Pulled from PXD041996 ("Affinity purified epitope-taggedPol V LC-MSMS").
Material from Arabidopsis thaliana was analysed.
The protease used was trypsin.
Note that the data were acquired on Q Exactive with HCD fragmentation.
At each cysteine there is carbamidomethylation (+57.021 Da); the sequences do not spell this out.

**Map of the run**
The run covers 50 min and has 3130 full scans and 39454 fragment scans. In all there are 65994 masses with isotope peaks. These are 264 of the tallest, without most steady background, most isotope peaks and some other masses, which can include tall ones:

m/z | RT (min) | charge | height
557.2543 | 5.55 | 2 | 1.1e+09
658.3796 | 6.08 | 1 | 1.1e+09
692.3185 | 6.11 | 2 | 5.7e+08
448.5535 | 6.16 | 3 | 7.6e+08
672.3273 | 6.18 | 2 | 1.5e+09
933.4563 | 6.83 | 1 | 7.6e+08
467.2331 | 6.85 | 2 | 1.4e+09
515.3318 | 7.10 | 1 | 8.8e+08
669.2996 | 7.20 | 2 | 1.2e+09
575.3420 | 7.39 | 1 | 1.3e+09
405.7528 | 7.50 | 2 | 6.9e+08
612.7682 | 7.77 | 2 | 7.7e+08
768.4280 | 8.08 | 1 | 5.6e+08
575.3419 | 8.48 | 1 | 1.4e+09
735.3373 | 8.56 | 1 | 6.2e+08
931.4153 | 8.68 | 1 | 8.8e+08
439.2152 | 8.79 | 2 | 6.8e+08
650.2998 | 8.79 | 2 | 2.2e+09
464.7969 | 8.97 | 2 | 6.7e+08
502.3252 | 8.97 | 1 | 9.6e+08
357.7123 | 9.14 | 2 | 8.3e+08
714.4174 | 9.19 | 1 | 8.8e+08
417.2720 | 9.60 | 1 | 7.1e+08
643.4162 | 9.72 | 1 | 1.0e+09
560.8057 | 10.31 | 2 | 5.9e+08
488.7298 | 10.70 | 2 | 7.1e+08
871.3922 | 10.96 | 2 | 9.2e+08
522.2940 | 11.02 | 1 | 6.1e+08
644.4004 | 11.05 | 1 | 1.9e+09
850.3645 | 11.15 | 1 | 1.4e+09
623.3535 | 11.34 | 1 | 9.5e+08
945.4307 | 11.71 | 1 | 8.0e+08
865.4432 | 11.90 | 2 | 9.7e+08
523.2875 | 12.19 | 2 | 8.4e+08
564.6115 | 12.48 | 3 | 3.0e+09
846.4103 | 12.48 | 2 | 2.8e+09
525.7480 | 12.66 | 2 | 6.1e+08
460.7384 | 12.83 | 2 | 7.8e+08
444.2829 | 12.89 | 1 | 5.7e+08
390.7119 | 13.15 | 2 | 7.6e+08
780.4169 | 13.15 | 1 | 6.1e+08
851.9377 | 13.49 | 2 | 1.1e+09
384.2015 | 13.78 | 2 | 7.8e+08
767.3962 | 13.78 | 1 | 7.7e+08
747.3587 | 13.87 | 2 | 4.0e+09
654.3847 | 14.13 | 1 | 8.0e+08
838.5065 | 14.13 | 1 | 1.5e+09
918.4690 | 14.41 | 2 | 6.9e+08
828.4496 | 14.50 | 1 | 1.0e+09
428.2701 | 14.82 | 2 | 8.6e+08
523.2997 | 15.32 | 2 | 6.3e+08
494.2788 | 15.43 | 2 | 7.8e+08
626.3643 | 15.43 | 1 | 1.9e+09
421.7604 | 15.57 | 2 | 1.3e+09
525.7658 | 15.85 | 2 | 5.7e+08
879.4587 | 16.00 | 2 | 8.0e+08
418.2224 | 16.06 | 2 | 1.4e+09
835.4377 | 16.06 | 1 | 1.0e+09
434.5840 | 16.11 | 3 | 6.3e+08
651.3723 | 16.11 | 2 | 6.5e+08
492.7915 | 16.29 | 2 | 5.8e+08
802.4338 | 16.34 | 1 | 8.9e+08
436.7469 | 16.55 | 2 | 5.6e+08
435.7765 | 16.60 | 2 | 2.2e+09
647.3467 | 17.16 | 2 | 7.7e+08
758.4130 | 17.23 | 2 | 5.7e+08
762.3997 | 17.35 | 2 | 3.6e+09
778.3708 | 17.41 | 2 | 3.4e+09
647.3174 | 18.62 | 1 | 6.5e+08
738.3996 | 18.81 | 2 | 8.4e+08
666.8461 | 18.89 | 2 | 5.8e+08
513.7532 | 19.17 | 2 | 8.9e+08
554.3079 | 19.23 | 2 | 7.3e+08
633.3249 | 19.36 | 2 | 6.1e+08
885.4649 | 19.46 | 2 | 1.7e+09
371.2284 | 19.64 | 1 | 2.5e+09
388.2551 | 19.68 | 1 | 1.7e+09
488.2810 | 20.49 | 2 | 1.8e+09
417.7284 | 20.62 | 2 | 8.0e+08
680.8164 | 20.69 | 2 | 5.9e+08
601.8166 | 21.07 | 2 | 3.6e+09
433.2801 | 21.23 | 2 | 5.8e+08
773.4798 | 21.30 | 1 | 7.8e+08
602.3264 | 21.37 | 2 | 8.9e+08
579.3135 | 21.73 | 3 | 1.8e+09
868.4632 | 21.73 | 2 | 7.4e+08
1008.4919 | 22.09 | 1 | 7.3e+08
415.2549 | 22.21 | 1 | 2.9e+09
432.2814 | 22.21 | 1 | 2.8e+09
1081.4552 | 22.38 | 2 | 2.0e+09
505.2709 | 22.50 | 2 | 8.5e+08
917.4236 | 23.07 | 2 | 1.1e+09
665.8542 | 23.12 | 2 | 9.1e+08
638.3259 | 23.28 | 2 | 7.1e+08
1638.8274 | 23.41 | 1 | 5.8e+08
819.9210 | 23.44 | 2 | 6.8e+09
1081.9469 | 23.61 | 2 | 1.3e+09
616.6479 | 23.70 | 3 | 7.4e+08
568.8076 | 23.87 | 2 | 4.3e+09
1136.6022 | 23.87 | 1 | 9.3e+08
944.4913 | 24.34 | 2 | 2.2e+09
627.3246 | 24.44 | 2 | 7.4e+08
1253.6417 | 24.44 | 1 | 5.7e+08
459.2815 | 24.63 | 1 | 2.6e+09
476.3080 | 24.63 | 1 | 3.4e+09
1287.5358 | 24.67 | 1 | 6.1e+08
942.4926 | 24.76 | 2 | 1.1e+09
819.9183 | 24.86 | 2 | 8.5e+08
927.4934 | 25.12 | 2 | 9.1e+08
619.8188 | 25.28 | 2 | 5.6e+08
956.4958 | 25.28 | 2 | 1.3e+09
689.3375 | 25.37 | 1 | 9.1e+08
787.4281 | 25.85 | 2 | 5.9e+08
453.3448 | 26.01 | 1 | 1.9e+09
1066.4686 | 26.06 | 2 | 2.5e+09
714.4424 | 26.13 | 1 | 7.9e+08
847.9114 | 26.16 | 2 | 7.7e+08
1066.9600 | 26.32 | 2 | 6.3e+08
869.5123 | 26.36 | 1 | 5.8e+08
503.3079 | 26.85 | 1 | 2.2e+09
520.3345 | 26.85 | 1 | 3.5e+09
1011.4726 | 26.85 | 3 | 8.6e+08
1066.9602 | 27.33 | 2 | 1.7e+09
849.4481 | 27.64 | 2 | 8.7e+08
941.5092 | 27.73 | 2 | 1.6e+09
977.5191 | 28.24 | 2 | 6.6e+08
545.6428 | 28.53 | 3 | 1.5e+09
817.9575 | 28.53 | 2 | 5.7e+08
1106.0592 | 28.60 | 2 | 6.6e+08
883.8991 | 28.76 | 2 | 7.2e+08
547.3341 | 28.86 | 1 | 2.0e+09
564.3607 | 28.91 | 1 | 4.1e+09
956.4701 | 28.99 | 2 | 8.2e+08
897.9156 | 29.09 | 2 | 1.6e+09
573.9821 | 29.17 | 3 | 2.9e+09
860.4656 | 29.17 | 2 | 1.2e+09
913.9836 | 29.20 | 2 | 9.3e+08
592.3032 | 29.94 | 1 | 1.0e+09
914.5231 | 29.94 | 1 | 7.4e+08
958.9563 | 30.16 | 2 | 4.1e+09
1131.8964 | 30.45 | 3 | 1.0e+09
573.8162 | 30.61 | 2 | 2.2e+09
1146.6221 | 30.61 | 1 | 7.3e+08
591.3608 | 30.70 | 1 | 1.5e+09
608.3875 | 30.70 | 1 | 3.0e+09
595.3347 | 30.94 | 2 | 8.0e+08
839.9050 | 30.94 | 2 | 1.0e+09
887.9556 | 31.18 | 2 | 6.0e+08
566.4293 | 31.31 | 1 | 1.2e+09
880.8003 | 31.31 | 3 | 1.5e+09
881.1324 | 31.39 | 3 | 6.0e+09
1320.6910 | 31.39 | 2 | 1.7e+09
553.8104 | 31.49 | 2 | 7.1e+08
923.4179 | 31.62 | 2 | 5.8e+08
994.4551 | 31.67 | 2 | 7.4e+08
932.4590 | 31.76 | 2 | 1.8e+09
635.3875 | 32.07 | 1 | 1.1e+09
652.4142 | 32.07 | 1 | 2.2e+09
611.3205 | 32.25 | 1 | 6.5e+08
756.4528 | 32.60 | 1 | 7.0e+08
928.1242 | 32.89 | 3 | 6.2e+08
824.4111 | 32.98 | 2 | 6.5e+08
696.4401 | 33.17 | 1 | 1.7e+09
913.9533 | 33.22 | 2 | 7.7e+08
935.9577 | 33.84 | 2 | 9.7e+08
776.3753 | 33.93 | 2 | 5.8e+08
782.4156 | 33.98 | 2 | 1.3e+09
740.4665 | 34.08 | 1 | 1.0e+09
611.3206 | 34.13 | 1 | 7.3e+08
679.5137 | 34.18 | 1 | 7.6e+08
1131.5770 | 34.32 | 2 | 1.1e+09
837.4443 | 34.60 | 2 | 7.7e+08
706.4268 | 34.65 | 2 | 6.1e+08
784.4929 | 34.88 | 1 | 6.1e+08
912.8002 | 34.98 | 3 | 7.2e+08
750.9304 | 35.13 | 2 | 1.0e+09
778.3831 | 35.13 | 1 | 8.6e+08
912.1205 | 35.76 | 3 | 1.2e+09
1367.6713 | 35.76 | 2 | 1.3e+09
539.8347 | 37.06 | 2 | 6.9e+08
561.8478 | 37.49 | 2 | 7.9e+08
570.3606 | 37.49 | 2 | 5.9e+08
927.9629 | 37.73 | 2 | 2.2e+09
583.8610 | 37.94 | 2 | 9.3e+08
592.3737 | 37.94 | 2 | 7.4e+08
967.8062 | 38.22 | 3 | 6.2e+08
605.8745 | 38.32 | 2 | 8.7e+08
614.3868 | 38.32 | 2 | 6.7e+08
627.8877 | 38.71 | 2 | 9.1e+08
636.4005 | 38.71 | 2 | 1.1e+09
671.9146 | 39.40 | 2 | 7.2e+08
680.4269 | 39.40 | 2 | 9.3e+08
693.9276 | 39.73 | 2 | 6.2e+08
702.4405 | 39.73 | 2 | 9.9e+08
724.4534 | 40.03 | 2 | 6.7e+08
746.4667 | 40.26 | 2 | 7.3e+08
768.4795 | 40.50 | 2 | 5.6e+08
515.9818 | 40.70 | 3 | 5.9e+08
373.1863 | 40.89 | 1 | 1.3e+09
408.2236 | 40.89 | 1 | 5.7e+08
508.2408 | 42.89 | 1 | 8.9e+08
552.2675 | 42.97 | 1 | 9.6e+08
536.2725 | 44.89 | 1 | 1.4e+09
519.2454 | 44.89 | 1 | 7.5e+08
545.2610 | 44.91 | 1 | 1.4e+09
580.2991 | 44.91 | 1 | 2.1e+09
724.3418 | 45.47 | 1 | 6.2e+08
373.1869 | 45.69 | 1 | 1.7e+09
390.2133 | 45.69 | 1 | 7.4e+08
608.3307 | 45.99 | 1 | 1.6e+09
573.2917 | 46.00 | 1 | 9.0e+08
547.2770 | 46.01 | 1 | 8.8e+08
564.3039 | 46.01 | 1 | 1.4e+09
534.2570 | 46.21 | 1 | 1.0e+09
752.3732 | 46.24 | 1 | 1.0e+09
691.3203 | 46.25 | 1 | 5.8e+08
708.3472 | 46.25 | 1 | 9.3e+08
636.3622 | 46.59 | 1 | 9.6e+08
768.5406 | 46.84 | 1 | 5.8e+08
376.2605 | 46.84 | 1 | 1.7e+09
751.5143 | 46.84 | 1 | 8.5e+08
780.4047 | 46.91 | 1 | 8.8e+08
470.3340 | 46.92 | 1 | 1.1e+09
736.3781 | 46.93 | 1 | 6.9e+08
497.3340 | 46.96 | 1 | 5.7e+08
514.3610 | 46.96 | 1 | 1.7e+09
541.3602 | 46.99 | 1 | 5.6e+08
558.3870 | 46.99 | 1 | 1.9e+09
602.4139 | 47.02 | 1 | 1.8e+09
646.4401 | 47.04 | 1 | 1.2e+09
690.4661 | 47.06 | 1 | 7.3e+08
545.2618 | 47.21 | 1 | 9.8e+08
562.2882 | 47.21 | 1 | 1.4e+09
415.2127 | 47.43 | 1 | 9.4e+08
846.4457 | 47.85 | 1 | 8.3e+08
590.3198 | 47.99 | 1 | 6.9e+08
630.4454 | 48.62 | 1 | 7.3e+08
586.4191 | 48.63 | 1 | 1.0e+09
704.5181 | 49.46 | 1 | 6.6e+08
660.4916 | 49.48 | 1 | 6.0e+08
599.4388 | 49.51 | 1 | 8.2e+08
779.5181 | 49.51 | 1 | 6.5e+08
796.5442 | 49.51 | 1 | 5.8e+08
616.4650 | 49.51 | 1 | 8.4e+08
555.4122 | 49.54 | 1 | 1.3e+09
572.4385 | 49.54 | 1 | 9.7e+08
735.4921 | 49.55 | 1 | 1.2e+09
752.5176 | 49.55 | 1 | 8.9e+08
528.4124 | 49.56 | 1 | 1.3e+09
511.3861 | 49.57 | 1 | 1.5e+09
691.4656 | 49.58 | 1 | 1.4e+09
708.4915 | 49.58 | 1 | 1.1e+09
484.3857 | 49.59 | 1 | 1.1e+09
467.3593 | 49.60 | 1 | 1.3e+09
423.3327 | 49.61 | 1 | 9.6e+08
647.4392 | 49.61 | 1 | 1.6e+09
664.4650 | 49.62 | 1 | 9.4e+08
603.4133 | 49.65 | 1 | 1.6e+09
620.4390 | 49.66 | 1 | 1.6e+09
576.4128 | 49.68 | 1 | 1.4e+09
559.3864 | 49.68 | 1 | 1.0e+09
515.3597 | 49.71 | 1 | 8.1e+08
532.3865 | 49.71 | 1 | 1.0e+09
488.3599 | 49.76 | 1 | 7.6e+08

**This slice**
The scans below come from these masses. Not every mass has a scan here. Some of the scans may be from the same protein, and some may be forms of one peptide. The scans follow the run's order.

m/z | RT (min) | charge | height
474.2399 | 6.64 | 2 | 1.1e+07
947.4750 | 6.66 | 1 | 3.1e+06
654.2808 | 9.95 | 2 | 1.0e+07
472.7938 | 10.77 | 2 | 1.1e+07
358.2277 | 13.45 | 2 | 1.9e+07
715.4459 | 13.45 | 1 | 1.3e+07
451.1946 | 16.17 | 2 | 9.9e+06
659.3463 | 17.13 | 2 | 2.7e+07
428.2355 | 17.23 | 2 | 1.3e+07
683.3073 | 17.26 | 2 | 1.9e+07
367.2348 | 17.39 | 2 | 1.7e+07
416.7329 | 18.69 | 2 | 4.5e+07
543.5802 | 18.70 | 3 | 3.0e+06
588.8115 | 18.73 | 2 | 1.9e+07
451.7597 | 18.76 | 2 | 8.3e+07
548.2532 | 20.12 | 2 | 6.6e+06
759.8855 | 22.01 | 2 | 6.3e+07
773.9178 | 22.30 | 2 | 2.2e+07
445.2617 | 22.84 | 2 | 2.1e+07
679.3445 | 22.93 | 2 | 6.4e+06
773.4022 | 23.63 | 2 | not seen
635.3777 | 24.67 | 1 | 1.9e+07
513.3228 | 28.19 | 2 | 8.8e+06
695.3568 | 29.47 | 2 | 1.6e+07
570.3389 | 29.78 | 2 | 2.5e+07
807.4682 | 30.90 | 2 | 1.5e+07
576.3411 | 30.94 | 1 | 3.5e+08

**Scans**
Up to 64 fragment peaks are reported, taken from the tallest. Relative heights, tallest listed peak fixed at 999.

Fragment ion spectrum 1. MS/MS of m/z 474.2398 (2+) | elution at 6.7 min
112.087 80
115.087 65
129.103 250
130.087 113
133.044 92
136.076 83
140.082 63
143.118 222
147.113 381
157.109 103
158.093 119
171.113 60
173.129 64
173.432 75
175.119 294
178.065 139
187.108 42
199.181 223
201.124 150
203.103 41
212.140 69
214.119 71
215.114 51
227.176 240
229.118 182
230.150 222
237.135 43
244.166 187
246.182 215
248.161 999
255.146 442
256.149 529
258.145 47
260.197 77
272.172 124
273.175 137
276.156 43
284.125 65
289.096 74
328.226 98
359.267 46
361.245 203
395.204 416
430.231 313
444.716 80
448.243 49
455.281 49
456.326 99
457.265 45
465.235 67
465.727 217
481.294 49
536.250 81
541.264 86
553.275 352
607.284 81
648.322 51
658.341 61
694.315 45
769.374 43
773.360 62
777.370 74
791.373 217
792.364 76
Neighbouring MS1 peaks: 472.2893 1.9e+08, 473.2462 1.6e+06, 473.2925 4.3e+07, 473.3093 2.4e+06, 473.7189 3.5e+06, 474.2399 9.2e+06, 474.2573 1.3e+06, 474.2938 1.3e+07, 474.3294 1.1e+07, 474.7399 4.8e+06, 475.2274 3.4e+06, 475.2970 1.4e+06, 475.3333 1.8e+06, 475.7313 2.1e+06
Peptide call: RPSPDYGR 99%
Source protein: Serine/arginine-rich splicing factor RS31 (RS31, P92964)
Matched peaks: imm(R-NH3) (112.087), imm(Y) (136.076), y1-H2O+ (157.109), y1-NH3+ (158.093), y1+ (175.119), y2-NH3+ (215.114), b2-NH3+ (237.135), y3+ (395.204), precursor-H2O++ (465.235), precursor-NH3++ (465.727), b5-NH3+ (536.250), b5+ (553.275), y5+ (607.284), y6+ (694.315), b7+ (773.360), y7+ (791.373)

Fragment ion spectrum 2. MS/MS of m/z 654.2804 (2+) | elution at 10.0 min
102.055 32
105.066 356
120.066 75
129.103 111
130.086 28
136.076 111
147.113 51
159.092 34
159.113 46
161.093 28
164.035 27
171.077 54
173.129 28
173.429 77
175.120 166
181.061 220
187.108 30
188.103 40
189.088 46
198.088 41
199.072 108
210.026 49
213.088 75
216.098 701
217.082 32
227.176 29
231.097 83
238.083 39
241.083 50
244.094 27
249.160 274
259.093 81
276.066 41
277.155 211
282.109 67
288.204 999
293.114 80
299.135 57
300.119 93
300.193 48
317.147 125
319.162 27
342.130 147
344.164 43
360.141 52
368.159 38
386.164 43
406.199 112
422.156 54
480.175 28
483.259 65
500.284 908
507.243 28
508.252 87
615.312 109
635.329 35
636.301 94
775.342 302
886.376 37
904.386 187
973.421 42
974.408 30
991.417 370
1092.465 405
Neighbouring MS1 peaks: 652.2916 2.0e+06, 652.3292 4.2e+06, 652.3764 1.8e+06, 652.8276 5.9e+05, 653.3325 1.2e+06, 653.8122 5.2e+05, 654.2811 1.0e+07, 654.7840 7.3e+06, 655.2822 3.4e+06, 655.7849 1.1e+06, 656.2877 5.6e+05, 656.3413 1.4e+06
Peptide call: SQTSECDPDLR 99%
Source protein: WD-40 repeat-containing protein MSI2 (MSI2, O22468)
Matched peaks: imm(E) (102.055), TS-CO internal (161.093), TS-H2O internal (171.077), y1+ (175.120), a2+ (188.103), TS internal (189.088), b2-H2O+ (198.088), b2-NH3+ (199.072), DP internal (213.088), b2+ (216.098), SE internal (217.082), CD internal (276.066), y2+ (288.204), b3-H2O+ (299.135), b3-NH3+ (300.119), b3+ (317.147), b4-H2O+ (386.164), y4-NH3+ (483.259), y4+ (500.284), y5+ (615.312), y6+ (775.342), y7-H2O+ (886.376), y7+ (904.386), y8+ (991.417), y9+ (1092.465)

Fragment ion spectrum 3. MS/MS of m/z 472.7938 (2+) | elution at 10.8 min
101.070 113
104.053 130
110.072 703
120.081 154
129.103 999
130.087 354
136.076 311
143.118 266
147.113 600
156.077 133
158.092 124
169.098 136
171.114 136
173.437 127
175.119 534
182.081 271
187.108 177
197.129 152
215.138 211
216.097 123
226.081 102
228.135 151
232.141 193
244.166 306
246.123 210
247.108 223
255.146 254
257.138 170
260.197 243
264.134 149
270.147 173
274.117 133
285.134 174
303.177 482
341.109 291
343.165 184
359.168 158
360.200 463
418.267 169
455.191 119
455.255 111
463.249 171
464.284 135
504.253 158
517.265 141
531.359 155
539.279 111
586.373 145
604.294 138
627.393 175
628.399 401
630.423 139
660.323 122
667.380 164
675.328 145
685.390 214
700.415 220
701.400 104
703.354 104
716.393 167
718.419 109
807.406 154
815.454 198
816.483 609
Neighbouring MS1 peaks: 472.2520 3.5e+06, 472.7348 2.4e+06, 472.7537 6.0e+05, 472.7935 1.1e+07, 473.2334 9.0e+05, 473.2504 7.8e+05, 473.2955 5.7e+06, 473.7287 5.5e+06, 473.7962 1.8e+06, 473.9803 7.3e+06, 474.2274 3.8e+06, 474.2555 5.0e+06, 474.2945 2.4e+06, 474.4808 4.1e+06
Peptide call: KGEVLGTIK 99%
Source protein: Phosphoribosylaminoimidazole-succinocarboxamide synthase, chloroplastic (PUR7, P38025)
Matched peaks: y1-H2O+ (129.103), y1-NH3+ (130.087), y1+ (147.113), b2-NH3+ (169.098), y2+ (260.197), y4+ (418.267), precursor-NH3++ (464.284), y5+ (531.359), y6+ (630.423), b7-H2O+ (667.380), b7+ (685.390), y8+ (816.483)

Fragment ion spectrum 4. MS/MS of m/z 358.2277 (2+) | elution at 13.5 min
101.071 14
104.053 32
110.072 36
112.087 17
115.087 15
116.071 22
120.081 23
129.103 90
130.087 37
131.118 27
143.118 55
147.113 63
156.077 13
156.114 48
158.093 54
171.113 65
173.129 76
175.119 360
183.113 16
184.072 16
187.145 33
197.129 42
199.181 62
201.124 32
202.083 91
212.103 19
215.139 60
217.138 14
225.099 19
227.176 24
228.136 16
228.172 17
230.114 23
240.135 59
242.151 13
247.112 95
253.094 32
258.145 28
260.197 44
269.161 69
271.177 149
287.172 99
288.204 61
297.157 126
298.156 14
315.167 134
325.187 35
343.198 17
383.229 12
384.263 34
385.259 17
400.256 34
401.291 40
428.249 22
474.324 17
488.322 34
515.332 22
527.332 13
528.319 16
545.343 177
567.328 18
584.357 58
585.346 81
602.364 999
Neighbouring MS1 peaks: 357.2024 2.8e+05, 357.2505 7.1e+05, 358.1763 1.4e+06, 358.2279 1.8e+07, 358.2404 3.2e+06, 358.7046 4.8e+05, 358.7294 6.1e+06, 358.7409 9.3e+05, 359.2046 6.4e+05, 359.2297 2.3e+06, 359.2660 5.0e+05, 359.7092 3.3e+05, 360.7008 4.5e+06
Peptide call: IGGSLIR 98%
Source protein: Peroxidase 54 (PER54, Q9FG34) (or a close relative)
Matched peaks: imm(R-NH3) (112.087), a2+ (143.118), y1-NH3+ (158.093), b2+ (171.113), SL-CO internal (173.129), y1+ (175.119), SL-H2O internal (183.113), GGS-H2O internal (184.072), LI-CO internal (199.181), SL internal (201.124), GGS internal (202.083), LI internal (227.176), b3+ (228.136), GSL-H2O internal (240.135), GSL internal (258.145), y2-NH3+ (271.177), a4+ (287.172), y2+ (288.204), b4-H2O+ (297.157), b4+ (315.167), y3-NH3+ (384.263), a5+ (400.256), y3+ (401.291), b5+ (428.249), y4+ (488.322), y5-H2O+ (527.332), y5-NH3+ (528.319), y5+ (545.343), y6-H2O+ (584.357), y6+ (602.364)

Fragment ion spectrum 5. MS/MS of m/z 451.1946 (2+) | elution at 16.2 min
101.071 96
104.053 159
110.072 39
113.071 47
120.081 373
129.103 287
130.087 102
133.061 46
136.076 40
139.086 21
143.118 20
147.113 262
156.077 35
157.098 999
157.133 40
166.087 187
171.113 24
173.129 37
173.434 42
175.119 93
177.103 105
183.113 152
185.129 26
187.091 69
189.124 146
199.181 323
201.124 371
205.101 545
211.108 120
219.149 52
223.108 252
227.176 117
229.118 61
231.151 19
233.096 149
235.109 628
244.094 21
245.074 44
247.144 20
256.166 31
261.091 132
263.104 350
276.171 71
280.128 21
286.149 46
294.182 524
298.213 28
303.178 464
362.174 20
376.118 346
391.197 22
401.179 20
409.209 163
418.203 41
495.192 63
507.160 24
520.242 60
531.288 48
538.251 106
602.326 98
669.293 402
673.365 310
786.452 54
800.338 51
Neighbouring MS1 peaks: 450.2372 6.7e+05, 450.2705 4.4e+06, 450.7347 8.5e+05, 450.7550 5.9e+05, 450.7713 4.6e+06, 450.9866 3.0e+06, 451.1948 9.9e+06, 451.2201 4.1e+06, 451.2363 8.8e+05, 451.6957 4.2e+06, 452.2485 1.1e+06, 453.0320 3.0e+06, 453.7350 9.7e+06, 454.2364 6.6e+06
Peptide call: TMMEDFK 99%
Source protein: Serine/threonine-protein phosphatase 5 (PAPP5, Q84XU2)
Matched peaks: imm(M) (104.053), imm(F) (120.081), y1-H2O+ (129.103), y1-NH3+ (130.087), y1+ (147.113), a2+ (205.101), b2+ (233.096), y2-H2O+ (276.171), y2+ (294.182), MED internal (376.118), y3-H2O+ (391.197), y3+ (409.209), MMED internal (507.160), y4-H2O+ (520.242), y4+ (538.251), y5+ (669.293), y6+ (800.338)

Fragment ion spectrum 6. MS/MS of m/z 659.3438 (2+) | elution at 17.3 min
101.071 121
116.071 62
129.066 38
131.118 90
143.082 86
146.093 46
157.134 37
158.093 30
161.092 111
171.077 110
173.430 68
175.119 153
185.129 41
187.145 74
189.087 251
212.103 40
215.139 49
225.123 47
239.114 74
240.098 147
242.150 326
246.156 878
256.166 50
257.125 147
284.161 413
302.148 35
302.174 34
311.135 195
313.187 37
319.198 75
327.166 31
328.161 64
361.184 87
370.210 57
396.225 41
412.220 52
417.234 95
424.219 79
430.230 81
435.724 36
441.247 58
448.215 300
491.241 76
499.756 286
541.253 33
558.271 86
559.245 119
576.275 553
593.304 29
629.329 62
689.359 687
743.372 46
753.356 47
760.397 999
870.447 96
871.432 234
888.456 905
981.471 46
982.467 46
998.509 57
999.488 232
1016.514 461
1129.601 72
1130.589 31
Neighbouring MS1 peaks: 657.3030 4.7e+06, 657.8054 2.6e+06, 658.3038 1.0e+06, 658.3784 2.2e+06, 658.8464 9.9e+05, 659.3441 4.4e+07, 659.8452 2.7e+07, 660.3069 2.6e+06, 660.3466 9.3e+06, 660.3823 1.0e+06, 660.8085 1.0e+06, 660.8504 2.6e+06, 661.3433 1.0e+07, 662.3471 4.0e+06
Peptide call: STIQQALQSDAR 99%
Source protein: Peroxidase 54 (PER54, Q9FG34)
Matched peaks: imm(Q) (101.071), AL-CO internal (157.134), y1-NH3+ (158.093), a2+ (161.092), b2-H2O+ (171.077), y1+ (175.119), AL internal (185.129), TI-CO internal (187.145), b2+ (189.087), TI internal (215.139), IQ internal (242.150), y2+ (246.156), QQ internal (257.125), b3-H2O+ (284.161), b3+ (302.174), QAL internal (313.187), QQA internal (328.161), y3+ (361.184), IQQ internal (370.210), b4-H2O+ (412.220), b4+ (430.230), y8-H2O++ (435.724), IQQA internal (441.247), y4+ (448.215), y9-H2O++ (499.756), y5-NH3+ (559.245), y5+ (576.275), b6+ (629.329), y6+ (689.359), y7-NH3+ (743.372), y7+ (760.397), y8-H2O+ (870.447), y8-NH3+ (871.432), y8+ (888.456), y9-H2O+ (998.509), y9-NH3+ (999.488), y9+ (1016.514), y10+ (1129.601)

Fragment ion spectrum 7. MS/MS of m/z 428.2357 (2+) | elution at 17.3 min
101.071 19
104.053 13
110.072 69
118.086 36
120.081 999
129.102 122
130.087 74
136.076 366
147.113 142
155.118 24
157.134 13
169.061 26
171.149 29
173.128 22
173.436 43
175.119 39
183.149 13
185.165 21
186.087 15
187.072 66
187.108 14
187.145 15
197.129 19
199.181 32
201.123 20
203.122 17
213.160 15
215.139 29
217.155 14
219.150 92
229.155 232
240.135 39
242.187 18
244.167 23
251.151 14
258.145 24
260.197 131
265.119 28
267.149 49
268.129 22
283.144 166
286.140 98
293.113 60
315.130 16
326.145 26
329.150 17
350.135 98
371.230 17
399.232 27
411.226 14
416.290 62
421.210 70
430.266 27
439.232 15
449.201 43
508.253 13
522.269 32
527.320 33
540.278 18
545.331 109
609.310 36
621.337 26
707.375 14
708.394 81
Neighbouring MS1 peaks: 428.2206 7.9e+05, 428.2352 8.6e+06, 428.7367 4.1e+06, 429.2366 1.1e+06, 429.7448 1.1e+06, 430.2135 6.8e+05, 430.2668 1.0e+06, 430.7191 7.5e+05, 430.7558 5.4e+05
Peptide call: FYEGVIK 90%
Source protein: Sister chromatid cohesion protein PDS5 homolog E (PDS5E, Q9S9P0)
Matched peaks: imm(F) (120.081), y1-H2O+ (129.102), y1-NH3+ (130.087), imm(Y) (136.076), y1+ (147.113), EG-H2O internal (169.061), VI-CO internal (185.165), EG internal (187.072), VI internal (213.160), y2-H2O+ (242.187), y2+ (260.197), YE-CO internal (265.119), EGV-H2O internal (268.129), a2+ (283.144), EGV internal (286.140), YE internal (293.113), YEG internal (350.135), y4+ (416.290), YEGV internal (449.201), y5-H2O+ (527.320), y5+ (545.331), y6+ (708.394)

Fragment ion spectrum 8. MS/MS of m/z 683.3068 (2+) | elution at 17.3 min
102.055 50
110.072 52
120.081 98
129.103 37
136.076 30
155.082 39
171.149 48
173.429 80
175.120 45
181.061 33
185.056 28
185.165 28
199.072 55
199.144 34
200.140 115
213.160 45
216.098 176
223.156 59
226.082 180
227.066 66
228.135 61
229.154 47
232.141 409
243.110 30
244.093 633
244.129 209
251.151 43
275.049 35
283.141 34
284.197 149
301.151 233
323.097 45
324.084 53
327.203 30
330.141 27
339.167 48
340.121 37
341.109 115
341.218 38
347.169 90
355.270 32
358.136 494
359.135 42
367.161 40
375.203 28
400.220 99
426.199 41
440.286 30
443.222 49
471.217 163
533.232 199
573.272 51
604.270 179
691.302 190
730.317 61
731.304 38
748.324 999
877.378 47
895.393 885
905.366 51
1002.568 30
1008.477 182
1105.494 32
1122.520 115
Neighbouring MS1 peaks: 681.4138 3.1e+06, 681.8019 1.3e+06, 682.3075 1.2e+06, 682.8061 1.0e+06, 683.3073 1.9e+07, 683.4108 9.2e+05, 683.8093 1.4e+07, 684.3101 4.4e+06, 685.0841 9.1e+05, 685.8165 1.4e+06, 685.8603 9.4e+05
Peptide call: NENLFGSAGEDGR 99%
Source protein: WD-40 repeat-containing protein MSI2 (MSI2, O22468)
Matched peaks: imm(E) (102.055), imm(F) (120.081), y1+ (175.120), NL-CO internal (200.140), a2+ (216.098), b2-H2O+ (226.082), b2-NH3+ (227.066), NL internal (228.135), y2+ (232.141), b2+ (244.093), a3+ (330.141), b3-NH3+ (341.109), y3+ (347.169), b3+ (358.136), NLF internal (375.203), a4+ (443.222), b4+ (471.217), y5+ (533.232), y6+ (604.270), y7+ (691.302), y8-H2O+ (730.317), y8+ (748.324), y9-H2O+ (877.378), y9+ (895.393), y10+ (1008.477), y11-NH3+ (1105.494), y11+ (1122.520)

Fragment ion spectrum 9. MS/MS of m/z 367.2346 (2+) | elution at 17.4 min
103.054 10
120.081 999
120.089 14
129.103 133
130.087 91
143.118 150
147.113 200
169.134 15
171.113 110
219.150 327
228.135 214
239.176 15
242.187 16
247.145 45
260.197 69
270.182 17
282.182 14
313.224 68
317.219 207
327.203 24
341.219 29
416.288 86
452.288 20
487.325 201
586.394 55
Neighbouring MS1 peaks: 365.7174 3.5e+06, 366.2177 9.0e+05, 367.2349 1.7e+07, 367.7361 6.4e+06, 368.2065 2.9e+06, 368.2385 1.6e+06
Peptide call: FVAVGLK 99%
Source protein: Peroxidase 54 (PER54, Q9FG34)
Matched peaks: imm(F) (120.081), y1-H2O+ (129.103), y1-NH3+ (130.087), VA-CO internal (143.118), y1+ (147.113), VA internal (171.113), a2+ (219.150), AVG internal (228.135), y2-H2O+ (242.187), b2+ (247.145), y2+ (260.197), VAV internal (270.182), y3+ (317.219), VAVG internal (327.203), AVGL internal (341.219), y4+ (416.288), y5+ (487.325), y6+ (586.394)

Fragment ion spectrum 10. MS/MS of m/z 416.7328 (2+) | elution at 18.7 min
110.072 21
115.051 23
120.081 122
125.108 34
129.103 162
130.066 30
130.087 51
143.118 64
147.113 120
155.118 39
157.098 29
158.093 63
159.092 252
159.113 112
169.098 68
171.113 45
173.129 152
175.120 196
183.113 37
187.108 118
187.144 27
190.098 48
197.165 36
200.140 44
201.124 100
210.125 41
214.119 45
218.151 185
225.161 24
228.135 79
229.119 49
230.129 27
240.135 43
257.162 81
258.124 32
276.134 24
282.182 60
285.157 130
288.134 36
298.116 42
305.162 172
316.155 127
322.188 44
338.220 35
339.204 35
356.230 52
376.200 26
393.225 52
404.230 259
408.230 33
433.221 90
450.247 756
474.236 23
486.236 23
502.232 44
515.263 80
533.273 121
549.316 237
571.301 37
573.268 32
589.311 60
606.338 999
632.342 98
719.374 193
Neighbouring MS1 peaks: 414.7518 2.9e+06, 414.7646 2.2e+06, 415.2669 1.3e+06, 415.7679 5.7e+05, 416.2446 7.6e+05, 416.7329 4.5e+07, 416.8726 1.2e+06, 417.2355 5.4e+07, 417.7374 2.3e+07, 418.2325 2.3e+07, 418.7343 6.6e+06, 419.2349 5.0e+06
Peptide call: LSVEWAK 99%
Source protein: Serine/arginine-rich splicing factor RS31 (RS31, P92964) (or a close relative)
Matched peaks: y1-H2O+ (129.103), y1-NH3+ (130.087), y1+ (147.113), imm(W) (159.092), a2+ (173.129), b2-H2O+ (183.113), y2-H2O+ (200.140), b2+ (201.124), y2+ (218.151), b3-H2O+ (282.182), y3+ (404.230), VEWA internal (486.236), SVEW internal (502.232), y4-H2O+ (515.263), y4+ (533.273), y5+ (632.342), y6+ (719.374)

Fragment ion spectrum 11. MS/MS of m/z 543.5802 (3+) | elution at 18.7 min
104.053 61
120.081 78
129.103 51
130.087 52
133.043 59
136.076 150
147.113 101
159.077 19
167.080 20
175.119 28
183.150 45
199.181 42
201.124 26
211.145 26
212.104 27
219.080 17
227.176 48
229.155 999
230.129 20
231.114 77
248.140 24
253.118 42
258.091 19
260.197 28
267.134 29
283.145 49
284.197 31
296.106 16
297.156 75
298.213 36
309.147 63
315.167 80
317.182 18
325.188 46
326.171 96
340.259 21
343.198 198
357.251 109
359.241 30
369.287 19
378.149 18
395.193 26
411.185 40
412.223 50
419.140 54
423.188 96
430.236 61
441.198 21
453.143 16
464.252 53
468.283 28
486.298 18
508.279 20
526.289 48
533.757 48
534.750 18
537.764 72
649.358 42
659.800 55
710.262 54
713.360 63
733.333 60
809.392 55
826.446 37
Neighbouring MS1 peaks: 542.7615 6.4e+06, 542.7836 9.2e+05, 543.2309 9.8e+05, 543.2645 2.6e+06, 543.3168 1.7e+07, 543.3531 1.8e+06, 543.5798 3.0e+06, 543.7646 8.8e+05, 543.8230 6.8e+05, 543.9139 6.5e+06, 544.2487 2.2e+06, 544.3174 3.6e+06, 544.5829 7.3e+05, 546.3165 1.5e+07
Peptide call: YFEDERDAEDAIR 70%
Source protein: Serine/arginine-rich splicing factor RS31 (RS31, P92964) (or a close relative), if the peptide is right
Matched peaks: imm(F) (120.081), imm(Y) (136.076), y1+ (175.119), a2+ (283.145), y3+ (359.241), y7++ (395.193), y9++ (537.764), y11++ (659.800), y12++ (733.333)

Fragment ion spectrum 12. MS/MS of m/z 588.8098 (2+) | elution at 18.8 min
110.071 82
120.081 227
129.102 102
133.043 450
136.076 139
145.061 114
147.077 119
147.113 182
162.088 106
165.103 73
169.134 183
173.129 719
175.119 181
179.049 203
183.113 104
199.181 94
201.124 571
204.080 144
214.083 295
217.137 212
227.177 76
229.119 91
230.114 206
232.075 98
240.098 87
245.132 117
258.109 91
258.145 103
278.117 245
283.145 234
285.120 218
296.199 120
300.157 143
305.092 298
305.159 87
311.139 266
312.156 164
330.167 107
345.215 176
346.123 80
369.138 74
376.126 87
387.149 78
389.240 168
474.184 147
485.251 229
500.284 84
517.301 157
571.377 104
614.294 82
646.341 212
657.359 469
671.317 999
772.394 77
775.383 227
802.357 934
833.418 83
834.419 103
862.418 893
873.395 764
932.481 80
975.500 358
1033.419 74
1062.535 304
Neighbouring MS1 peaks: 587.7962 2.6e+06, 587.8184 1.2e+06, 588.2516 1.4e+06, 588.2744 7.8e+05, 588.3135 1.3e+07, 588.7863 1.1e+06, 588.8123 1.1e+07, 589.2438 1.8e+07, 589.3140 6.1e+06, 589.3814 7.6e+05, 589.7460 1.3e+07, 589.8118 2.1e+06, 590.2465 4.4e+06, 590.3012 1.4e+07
Peptide call: LSLSEEQLEK via the M+1 peak 90%
Matched peaks: y1-H2O+ (129.102), y1+ (147.113), a2+ (173.129), b2-H2O+ (183.113), b2+ (201.124), y2-H2O+ (258.145), b3-H2O+ (296.199), LSE-H2O internal (312.156), LSE internal (330.167), SEE internal (346.123), EEQ-H2O internal (369.138), EEQ internal (387.149), y3+ (389.240), SEEQ internal (474.184), y4+ (517.301), y5+ (646.341), y6+ (775.383), y7+ (862.418), y8+ (975.500), y9+ (1062.535)

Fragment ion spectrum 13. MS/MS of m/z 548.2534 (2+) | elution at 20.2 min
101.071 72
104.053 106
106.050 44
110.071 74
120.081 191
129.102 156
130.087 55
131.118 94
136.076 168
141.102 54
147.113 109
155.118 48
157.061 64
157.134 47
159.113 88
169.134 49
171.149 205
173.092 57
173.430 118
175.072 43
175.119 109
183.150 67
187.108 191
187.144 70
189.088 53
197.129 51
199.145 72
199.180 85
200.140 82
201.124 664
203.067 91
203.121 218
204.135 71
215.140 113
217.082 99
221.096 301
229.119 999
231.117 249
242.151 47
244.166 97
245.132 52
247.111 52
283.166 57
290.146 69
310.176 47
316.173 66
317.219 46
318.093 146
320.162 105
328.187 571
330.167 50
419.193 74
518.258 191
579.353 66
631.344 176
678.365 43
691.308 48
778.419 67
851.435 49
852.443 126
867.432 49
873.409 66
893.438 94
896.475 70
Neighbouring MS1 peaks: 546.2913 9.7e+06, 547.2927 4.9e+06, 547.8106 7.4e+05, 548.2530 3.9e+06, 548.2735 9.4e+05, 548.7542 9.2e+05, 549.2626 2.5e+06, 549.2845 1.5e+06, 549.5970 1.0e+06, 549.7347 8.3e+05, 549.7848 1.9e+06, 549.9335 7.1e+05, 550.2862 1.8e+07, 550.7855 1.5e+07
Peptide call: SDDFLVEDR 99%
Source protein: TRAF-like family protein (At5g26280, A0A1P8BA53)
Matched peaks: imm(F) (120.081), a2+ (175.072), y1+ (175.119), b2+ (203.067), y2+ (290.146), y5++ (316.173), b3+ (318.093), y3+ (419.193), y4+ (518.258), y5+ (631.344), y6+ (778.419), y7+ (893.438)

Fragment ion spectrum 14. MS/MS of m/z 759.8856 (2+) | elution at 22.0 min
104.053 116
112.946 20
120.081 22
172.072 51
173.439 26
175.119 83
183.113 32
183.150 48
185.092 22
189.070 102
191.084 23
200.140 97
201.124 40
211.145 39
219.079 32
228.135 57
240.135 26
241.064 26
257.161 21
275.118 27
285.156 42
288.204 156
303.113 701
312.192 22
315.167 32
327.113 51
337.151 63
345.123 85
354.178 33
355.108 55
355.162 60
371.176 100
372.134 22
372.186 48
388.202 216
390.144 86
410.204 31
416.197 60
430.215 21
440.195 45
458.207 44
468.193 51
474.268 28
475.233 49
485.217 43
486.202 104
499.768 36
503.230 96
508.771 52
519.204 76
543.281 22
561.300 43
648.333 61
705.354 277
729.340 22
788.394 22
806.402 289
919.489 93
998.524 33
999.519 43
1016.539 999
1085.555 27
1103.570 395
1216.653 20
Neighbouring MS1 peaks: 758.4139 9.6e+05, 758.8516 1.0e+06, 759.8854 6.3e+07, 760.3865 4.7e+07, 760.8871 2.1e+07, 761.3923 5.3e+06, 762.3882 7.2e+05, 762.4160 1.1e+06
Peptide call: MGNISPLTGSSGEIR 99%
Source protein: Peroxidase 54 (PER54, Q9FG34) (or a close relative)
Matched peaks: imm(M) (104.053), GN internal (172.072), y1+ (175.119), IS-H2O internal (183.113), PL-CO internal (183.150), SP internal (185.092), b2+ (189.070), NI-CO internal (200.140), IS internal (201.124), PL internal (211.145), NI internal (228.135), a3+ (275.118), GNI internal (285.156), y2+ (288.204), b3+ (303.113), PLT internal (312.192), NIS internal (315.167), GNIS internal (372.186), a4+ (388.202), b4+ (416.197), y4+ (474.268), a5+ (475.233), b5-H2O+ (485.217), b5-NH3+ (486.202), y10-H2O++ (499.768), b5+ (503.230), y10++ (508.771), PLTGSS internal (543.281), y5+ (561.300), y6+ (648.333), y7+ (705.354), y8-H2O+ (788.394), y8+ (806.402), y9+ (919.489), y10-H2O+ (998.524), y10-NH3+ (999.519), y10+ (1016.539), y11-H2O+ (1085.555), y11+ (1103.570), y12+ (1216.653)

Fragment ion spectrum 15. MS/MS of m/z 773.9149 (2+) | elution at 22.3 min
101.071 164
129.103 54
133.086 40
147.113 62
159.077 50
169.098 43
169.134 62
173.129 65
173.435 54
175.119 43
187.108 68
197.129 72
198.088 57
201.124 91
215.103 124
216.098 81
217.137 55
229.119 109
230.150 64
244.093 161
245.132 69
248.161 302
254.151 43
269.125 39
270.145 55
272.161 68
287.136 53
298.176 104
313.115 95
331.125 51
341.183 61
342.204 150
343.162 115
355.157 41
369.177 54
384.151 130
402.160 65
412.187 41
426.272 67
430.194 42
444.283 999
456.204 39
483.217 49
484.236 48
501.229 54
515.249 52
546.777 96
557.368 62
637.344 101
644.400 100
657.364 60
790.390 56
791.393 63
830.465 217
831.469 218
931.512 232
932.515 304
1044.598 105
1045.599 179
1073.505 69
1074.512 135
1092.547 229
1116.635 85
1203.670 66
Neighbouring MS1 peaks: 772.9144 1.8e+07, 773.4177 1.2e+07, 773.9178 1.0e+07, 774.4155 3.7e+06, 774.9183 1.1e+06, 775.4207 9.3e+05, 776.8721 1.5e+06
Peptide call: IDIIPTQEPIHDR 90%
Source protein: Phosphoribosylaminoimidazole-succinocarboxamide synthase, chloroplastic (PUR7, P38025)
Matched peaks: imm(Q) (101.071), y1+ (175.119), a2+ (201.124), b2+ (229.119), b3+ (342.204), y9++ (546.777), y5+ (637.344), y9+ (1092.547)
Probable second peptide in the scan: VDQSALTGESLPVTK (2+), giving y1+ (147.113), b2+ (215.103), y2+ (248.161), b3+ (343.162), b4+ (430.194), y4+ (444.283), b5+ (501.229), y5+ (557.368), y6+ (644.400), y8+ (830.465), y9+ (931.512), y10+ (1044.598)

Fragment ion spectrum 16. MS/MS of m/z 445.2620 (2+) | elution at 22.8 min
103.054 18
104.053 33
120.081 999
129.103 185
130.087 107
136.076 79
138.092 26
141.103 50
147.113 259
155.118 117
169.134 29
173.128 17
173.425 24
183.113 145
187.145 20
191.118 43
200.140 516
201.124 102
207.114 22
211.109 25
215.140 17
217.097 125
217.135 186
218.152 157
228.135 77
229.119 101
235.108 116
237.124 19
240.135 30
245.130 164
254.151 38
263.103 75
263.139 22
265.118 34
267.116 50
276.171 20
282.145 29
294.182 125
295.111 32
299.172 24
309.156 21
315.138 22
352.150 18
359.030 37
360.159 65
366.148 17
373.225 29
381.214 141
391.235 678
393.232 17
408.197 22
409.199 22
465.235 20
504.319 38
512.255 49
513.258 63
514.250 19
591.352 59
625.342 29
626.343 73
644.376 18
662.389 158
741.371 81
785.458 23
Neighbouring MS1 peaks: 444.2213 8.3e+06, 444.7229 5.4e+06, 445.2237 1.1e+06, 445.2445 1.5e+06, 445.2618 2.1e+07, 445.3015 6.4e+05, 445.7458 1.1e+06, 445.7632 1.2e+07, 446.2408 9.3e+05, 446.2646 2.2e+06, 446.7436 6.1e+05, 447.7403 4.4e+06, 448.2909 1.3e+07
Peptide call: NLASIPFK 99%
Source protein: Phosphoribosylaminoimidazole-succinocarboxamide synthase, chloroplastic (PUR7, P38025)
Matched peaks: imm(F) (120.081), y1-H2O+ (129.103), y1-NH3+ (130.087), y1+ (147.113), SI-CO internal (173.128), SI-H2O internal (183.113), a2+ (200.140), SI internal (201.124), b2-NH3+ (211.109), PF-CO internal (217.135), b2+ (228.135), PF internal (245.130), y2-H2O+ (276.171), b3-NH3+ (282.145), y2+ (294.182), b3+ (299.172), y3-H2O+ (373.225), y3+ (391.235), y4+ (504.319), y5+ (591.352), y6-H2O+ (644.376), y6+ (662.389)

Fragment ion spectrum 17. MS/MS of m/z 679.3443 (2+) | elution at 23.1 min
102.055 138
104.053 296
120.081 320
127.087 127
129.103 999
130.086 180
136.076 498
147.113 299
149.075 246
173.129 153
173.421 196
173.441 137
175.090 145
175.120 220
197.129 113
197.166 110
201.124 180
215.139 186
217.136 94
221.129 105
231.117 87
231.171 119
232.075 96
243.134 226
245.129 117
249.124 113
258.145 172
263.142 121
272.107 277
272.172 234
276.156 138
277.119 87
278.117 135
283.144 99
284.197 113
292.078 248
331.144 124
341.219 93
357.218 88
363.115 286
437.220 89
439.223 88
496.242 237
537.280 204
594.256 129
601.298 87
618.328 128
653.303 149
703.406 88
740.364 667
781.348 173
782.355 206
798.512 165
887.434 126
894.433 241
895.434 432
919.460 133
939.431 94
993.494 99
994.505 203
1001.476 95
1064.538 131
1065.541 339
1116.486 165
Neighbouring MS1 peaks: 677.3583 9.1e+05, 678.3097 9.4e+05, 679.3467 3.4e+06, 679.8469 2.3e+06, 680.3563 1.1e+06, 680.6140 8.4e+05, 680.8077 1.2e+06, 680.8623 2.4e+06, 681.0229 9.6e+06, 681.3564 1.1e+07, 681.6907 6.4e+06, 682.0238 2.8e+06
Peptide call: KLDNFPFGYEK 99%
Source protein: Serine/arginine-rich splicing factor RS31 (RS31, P92964)
Matched peaks: imm(E) (102.055), imm(F) (120.081), y1-H2O+ (129.103), y1-NH3+ (130.086), imm(Y) (136.076), y1+ (147.113), y2-H2O+ (258.145), y2+ (276.156), b3+ (357.218), y3+ (439.223), y4+ (496.242), PFGYE internal (594.256), b5-NH3+ (601.298), b5+ (618.328), y6+ (740.364), y7+ (887.434), b8+ (919.460), y8+ (1001.476)

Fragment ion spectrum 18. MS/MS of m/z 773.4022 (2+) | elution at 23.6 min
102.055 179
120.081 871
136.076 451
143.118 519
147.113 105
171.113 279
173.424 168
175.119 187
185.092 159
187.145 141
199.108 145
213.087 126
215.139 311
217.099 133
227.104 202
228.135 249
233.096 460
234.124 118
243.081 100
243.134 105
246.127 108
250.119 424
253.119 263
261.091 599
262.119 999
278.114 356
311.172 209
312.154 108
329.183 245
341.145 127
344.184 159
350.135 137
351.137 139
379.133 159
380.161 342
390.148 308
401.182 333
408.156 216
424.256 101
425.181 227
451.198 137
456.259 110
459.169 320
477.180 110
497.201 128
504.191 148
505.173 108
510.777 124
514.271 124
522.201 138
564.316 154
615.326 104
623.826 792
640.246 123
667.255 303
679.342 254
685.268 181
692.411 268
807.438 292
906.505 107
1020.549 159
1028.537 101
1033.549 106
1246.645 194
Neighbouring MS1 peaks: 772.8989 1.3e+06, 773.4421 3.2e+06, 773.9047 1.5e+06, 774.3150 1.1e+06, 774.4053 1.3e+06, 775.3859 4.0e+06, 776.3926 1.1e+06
Peptide call: GLEPENVDKEFLR 99%
Source protein: Phosphoribosylaminoimidazole-succinocarboxamide synthase, chloroplastic (PUR7, P38025)
Matched peaks: imm(E) (102.055), imm(F) (120.081), a2+ (143.118), b2+ (171.113), y1+ (175.119), PEN internal (341.145), y8++ (510.777), y4+ (564.316), y10++ (623.826), y11-H2O++ (679.342), y5+ (692.411), y6+ (807.438), y7+ (906.505), y8+ (1020.549), y10+ (1246.645)

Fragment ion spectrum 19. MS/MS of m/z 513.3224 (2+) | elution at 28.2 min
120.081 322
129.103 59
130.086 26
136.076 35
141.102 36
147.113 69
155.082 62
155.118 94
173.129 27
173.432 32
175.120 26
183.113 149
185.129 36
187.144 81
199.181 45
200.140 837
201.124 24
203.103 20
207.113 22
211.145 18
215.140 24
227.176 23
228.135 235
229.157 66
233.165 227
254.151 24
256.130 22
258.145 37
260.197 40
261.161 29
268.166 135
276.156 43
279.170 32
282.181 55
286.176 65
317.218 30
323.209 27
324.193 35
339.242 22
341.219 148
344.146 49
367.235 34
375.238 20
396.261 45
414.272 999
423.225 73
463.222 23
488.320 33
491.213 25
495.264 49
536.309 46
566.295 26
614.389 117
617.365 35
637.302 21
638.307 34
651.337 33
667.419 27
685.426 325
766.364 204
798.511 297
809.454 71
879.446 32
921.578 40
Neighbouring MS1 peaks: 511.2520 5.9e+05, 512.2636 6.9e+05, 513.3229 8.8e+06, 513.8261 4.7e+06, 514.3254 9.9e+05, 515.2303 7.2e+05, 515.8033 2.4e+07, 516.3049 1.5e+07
Peptide call: NLLATVPGLK 99%
Source protein: Phosphoribosylaminoimidazole-succinocarboxamide synthase, chloroplastic (PUR7, P38025)
Matched peaks: y1-H2O+ (129.103), y1-NH3+ (130.086), y1+ (147.113), PG internal (155.082), TV-CO internal (173.129), TV-H2O internal (183.113), LA internal (185.129), LL-CO internal (199.181), a2+ (200.140), TV internal (201.124), LL internal (227.176), b2+ (228.135), VPG internal (254.151), y2+ (260.197), PGL internal (268.166), LAT internal (286.176), y3+ (317.218), b3-H2O+ (323.209), b3-NH3+ (324.193), b3+ (341.219), VPGL internal (367.235), y4-H2O+ (396.261), y4+ (414.272), y6+ (614.389), y7-H2O+ (667.419), y7+ (685.426), y8+ (798.511)

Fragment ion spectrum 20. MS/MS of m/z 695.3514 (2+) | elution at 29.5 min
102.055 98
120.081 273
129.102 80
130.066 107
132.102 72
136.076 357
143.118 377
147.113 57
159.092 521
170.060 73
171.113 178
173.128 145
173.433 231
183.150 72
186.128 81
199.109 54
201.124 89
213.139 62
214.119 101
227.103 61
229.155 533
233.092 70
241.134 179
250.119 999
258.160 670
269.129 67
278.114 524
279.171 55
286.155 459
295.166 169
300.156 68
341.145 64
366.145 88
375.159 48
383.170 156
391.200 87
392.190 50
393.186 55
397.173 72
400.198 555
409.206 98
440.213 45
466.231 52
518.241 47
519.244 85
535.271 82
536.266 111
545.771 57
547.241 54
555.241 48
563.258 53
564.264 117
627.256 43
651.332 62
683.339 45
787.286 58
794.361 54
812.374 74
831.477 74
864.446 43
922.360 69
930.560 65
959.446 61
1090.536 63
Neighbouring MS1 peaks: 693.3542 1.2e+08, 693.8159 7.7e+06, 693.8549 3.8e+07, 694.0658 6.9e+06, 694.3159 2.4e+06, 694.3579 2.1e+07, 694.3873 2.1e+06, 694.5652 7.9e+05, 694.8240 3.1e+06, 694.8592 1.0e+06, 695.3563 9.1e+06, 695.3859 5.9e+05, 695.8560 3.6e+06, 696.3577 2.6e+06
Compared with scan 18, this peptide measures about 156.10 Da lighter. Shared peaks include that scan's b2+. Shifted by that mass, divided by the ion's charge: scan 18's y6+ to 651.332 (y5+ here), y8+ to 864.446 (y7+ here), y10+ to 1090.536 (y9+ here), y10++ to 545.771 (y9++ here).
Peptide call: GLEPENVDKEFL 70%
Source protein: Phosphoribosylaminoimidazole-succinocarboxamide synthase, chloroplastic (PUR7, P38025), if the peptide is right
Matched peaks: imm(E) (102.055), imm(F) (120.081), y1+ (132.102), a2+ (143.118), b2+ (171.113), y2+ (279.171), b3+ (300.156), y9++ (545.771), y5+ (651.332), y7+ (864.446), y9+ (1090.536)

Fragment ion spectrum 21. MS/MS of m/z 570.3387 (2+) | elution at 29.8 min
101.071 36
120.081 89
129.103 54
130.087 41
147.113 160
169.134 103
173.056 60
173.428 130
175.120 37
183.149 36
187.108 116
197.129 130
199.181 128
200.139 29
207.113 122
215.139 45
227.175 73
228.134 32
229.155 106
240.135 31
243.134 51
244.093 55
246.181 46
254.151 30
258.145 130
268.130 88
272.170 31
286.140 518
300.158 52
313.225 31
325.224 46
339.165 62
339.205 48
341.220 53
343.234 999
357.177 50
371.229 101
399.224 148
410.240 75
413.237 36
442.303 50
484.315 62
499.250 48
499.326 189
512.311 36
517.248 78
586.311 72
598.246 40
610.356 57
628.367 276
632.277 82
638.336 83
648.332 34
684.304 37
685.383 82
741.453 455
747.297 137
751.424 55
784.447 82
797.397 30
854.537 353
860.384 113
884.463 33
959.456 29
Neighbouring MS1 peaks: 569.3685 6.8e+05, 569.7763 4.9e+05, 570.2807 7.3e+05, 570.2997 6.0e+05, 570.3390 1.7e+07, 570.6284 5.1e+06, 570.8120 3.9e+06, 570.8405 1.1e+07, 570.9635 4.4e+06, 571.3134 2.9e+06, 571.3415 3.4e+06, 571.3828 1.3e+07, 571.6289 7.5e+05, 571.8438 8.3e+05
Peptide call: DGIILEGVPVK 99%
Source protein: Splicing factor U2af large subunit B (U2AF65B, Q8L716)
Matched peaks: y1-H2O+ (129.103), y1-NH3+ (130.087), y1+ (147.113), VP-CO internal (169.134), b2+ (173.056), VP internal (197.129), II-CO internal (199.181), LE-CO internal (215.139), II internal (227.175), y2-NH3+ (229.155), LE internal (243.134), y2+ (246.181), GVP internal (254.151), a3+ (258.145), b3-H2O+ (268.130), b3+ (286.140), LEG internal (300.158), y3-H2O+ (325.224), y3+ (343.234), y7++ (371.229), b4+ (399.224), ILEG internal (413.237), y4+ (442.303), y9++ (484.315), y5+ (499.326), b5+ (512.311), y6-H2O+ (610.356), y6+ (628.367), y7+ (741.453), y8+ (854.537)

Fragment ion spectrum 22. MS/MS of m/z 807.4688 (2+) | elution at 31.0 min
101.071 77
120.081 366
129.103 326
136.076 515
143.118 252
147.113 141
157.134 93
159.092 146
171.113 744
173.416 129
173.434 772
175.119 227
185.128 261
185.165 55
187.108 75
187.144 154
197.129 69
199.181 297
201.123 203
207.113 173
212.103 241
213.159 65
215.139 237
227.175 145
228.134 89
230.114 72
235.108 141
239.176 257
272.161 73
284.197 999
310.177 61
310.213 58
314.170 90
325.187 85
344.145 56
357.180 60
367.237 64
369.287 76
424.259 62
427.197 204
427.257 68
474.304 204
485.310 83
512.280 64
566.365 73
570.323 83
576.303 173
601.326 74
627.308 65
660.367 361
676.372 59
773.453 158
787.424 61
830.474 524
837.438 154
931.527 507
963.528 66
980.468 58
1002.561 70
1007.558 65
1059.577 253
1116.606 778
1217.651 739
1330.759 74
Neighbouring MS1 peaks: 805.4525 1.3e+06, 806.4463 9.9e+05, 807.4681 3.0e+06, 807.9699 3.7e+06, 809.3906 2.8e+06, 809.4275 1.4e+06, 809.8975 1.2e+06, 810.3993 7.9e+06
Peptide call: VALITGGATGIGESIVR 99%
Source protein: Xanthoxin dehydrogenase (ABA2, Q9C826)
Matched peaks: a2+ (143.118), AL-CO internal (157.134), b2+ (171.113), y1+ (175.119), AL internal (185.128), IV-CO internal (185.165), IT-CO internal (187.144), IT-H2O internal (197.129), LI-CO internal (199.181), SI internal (201.123), GAT-H2O internal (212.103), IV internal (213.159), IT internal (215.139), LI internal (227.175), GIG internal (228.134), GAT internal (230.114), ITG internal (272.161), b3+ (284.197), GIGE internal (357.180), y4+ (474.304), y6+ (660.367), y7+ (773.453), y8+ (830.474), y9+ (931.527), y10+ (1002.561), y11+ (1059.577), y12+ (1116.606), y13+ (1217.651)

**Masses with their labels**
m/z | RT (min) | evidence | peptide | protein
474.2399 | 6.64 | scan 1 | RPSPDYGR | RS31
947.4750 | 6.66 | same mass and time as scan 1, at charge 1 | RPSPDYGR | RS31
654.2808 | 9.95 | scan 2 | SQTSECDPDLR | MSI2
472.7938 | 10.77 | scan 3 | KGEVLGTIK | PUR7
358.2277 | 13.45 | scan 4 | IGGSLIR | PER54 (or a close relative)
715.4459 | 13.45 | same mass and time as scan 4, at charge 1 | IGGSLIR | PER54 (or a close relative)
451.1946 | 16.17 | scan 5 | TMMEDFK | PAPP5
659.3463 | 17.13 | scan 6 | STIQQALQSDAR | PER54
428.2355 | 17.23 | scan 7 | FYEGVIK | PDS5E
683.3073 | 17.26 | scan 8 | NENLFGSAGEDGR | MSI2
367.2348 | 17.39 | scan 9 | FVAVGLK | PER54
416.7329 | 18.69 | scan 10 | LSVEWAK | RS31 (or a close relative)
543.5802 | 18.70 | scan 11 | YFEDERDAEDAIR (uncertain) | RS31 (or a close relative), if the peptide is right
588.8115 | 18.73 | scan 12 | LSLSEEQLEK via the M+1 peak | -
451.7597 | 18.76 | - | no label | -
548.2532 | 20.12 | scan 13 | SDDFLVEDR | TRAF-like family protein (A0A1P8BA53)
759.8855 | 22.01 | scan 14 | MGNISPLTGSSGEIR | PER54 (or a close relative)
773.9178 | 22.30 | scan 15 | IDIIPTQEPIHDR | PUR7
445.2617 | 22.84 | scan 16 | NLASIPFK | PUR7
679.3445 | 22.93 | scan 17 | KLDNFPFGYEK | RS31
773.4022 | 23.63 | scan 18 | GLEPENVDKEFLR | PUR7
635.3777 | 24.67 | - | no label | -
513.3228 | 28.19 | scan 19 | NLLATVPGLK | PUR7
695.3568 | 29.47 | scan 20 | GLEPENVDKEFL (uncertain) | PUR7, if the peptide is right
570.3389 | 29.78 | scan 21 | DGIILEGVPVK | U2AF65B
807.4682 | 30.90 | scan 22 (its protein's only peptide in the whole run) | VALITGGATGIGESIVR | ABA2 (rests on one peptide)
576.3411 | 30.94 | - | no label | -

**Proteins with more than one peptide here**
- Scans 1, 10 and 17: 3 peptides of Serine/arginine-rich splicing factor RS31 (RS31, P92964). These scans cover residues 54-64, 67-73 and 189-196 of its 264 residues. 1 of the peptides could also come from a close relative. Scan 11 may belong here too.
- Scans 2 and 8: 2 peptides of WD-40 repeat-containing protein MSI2 (MSI2, O22468). These scans cover residues 153-163 and 229-241 of its 415 residues.
- Scans 3, 15, 16, 18 and 19: 5 peptides of Phosphoribosylaminoimidazole-succinocarboxamide synthase, chloroplastic (PUR7, P38025). These scans cover residues 79-87, 98-107, 138-145, 330-342 and 384-396 of its 411 residues. Scan 20 may belong here too.
- Scans 4, 6, 9 and 14: 4 peptides of Peroxidase 54 (PER54, Q9FG34). These scans cover residues 51-69, 183-189 and 313-327 of its 358 residues. 2 of the peptides could also come from a close relative.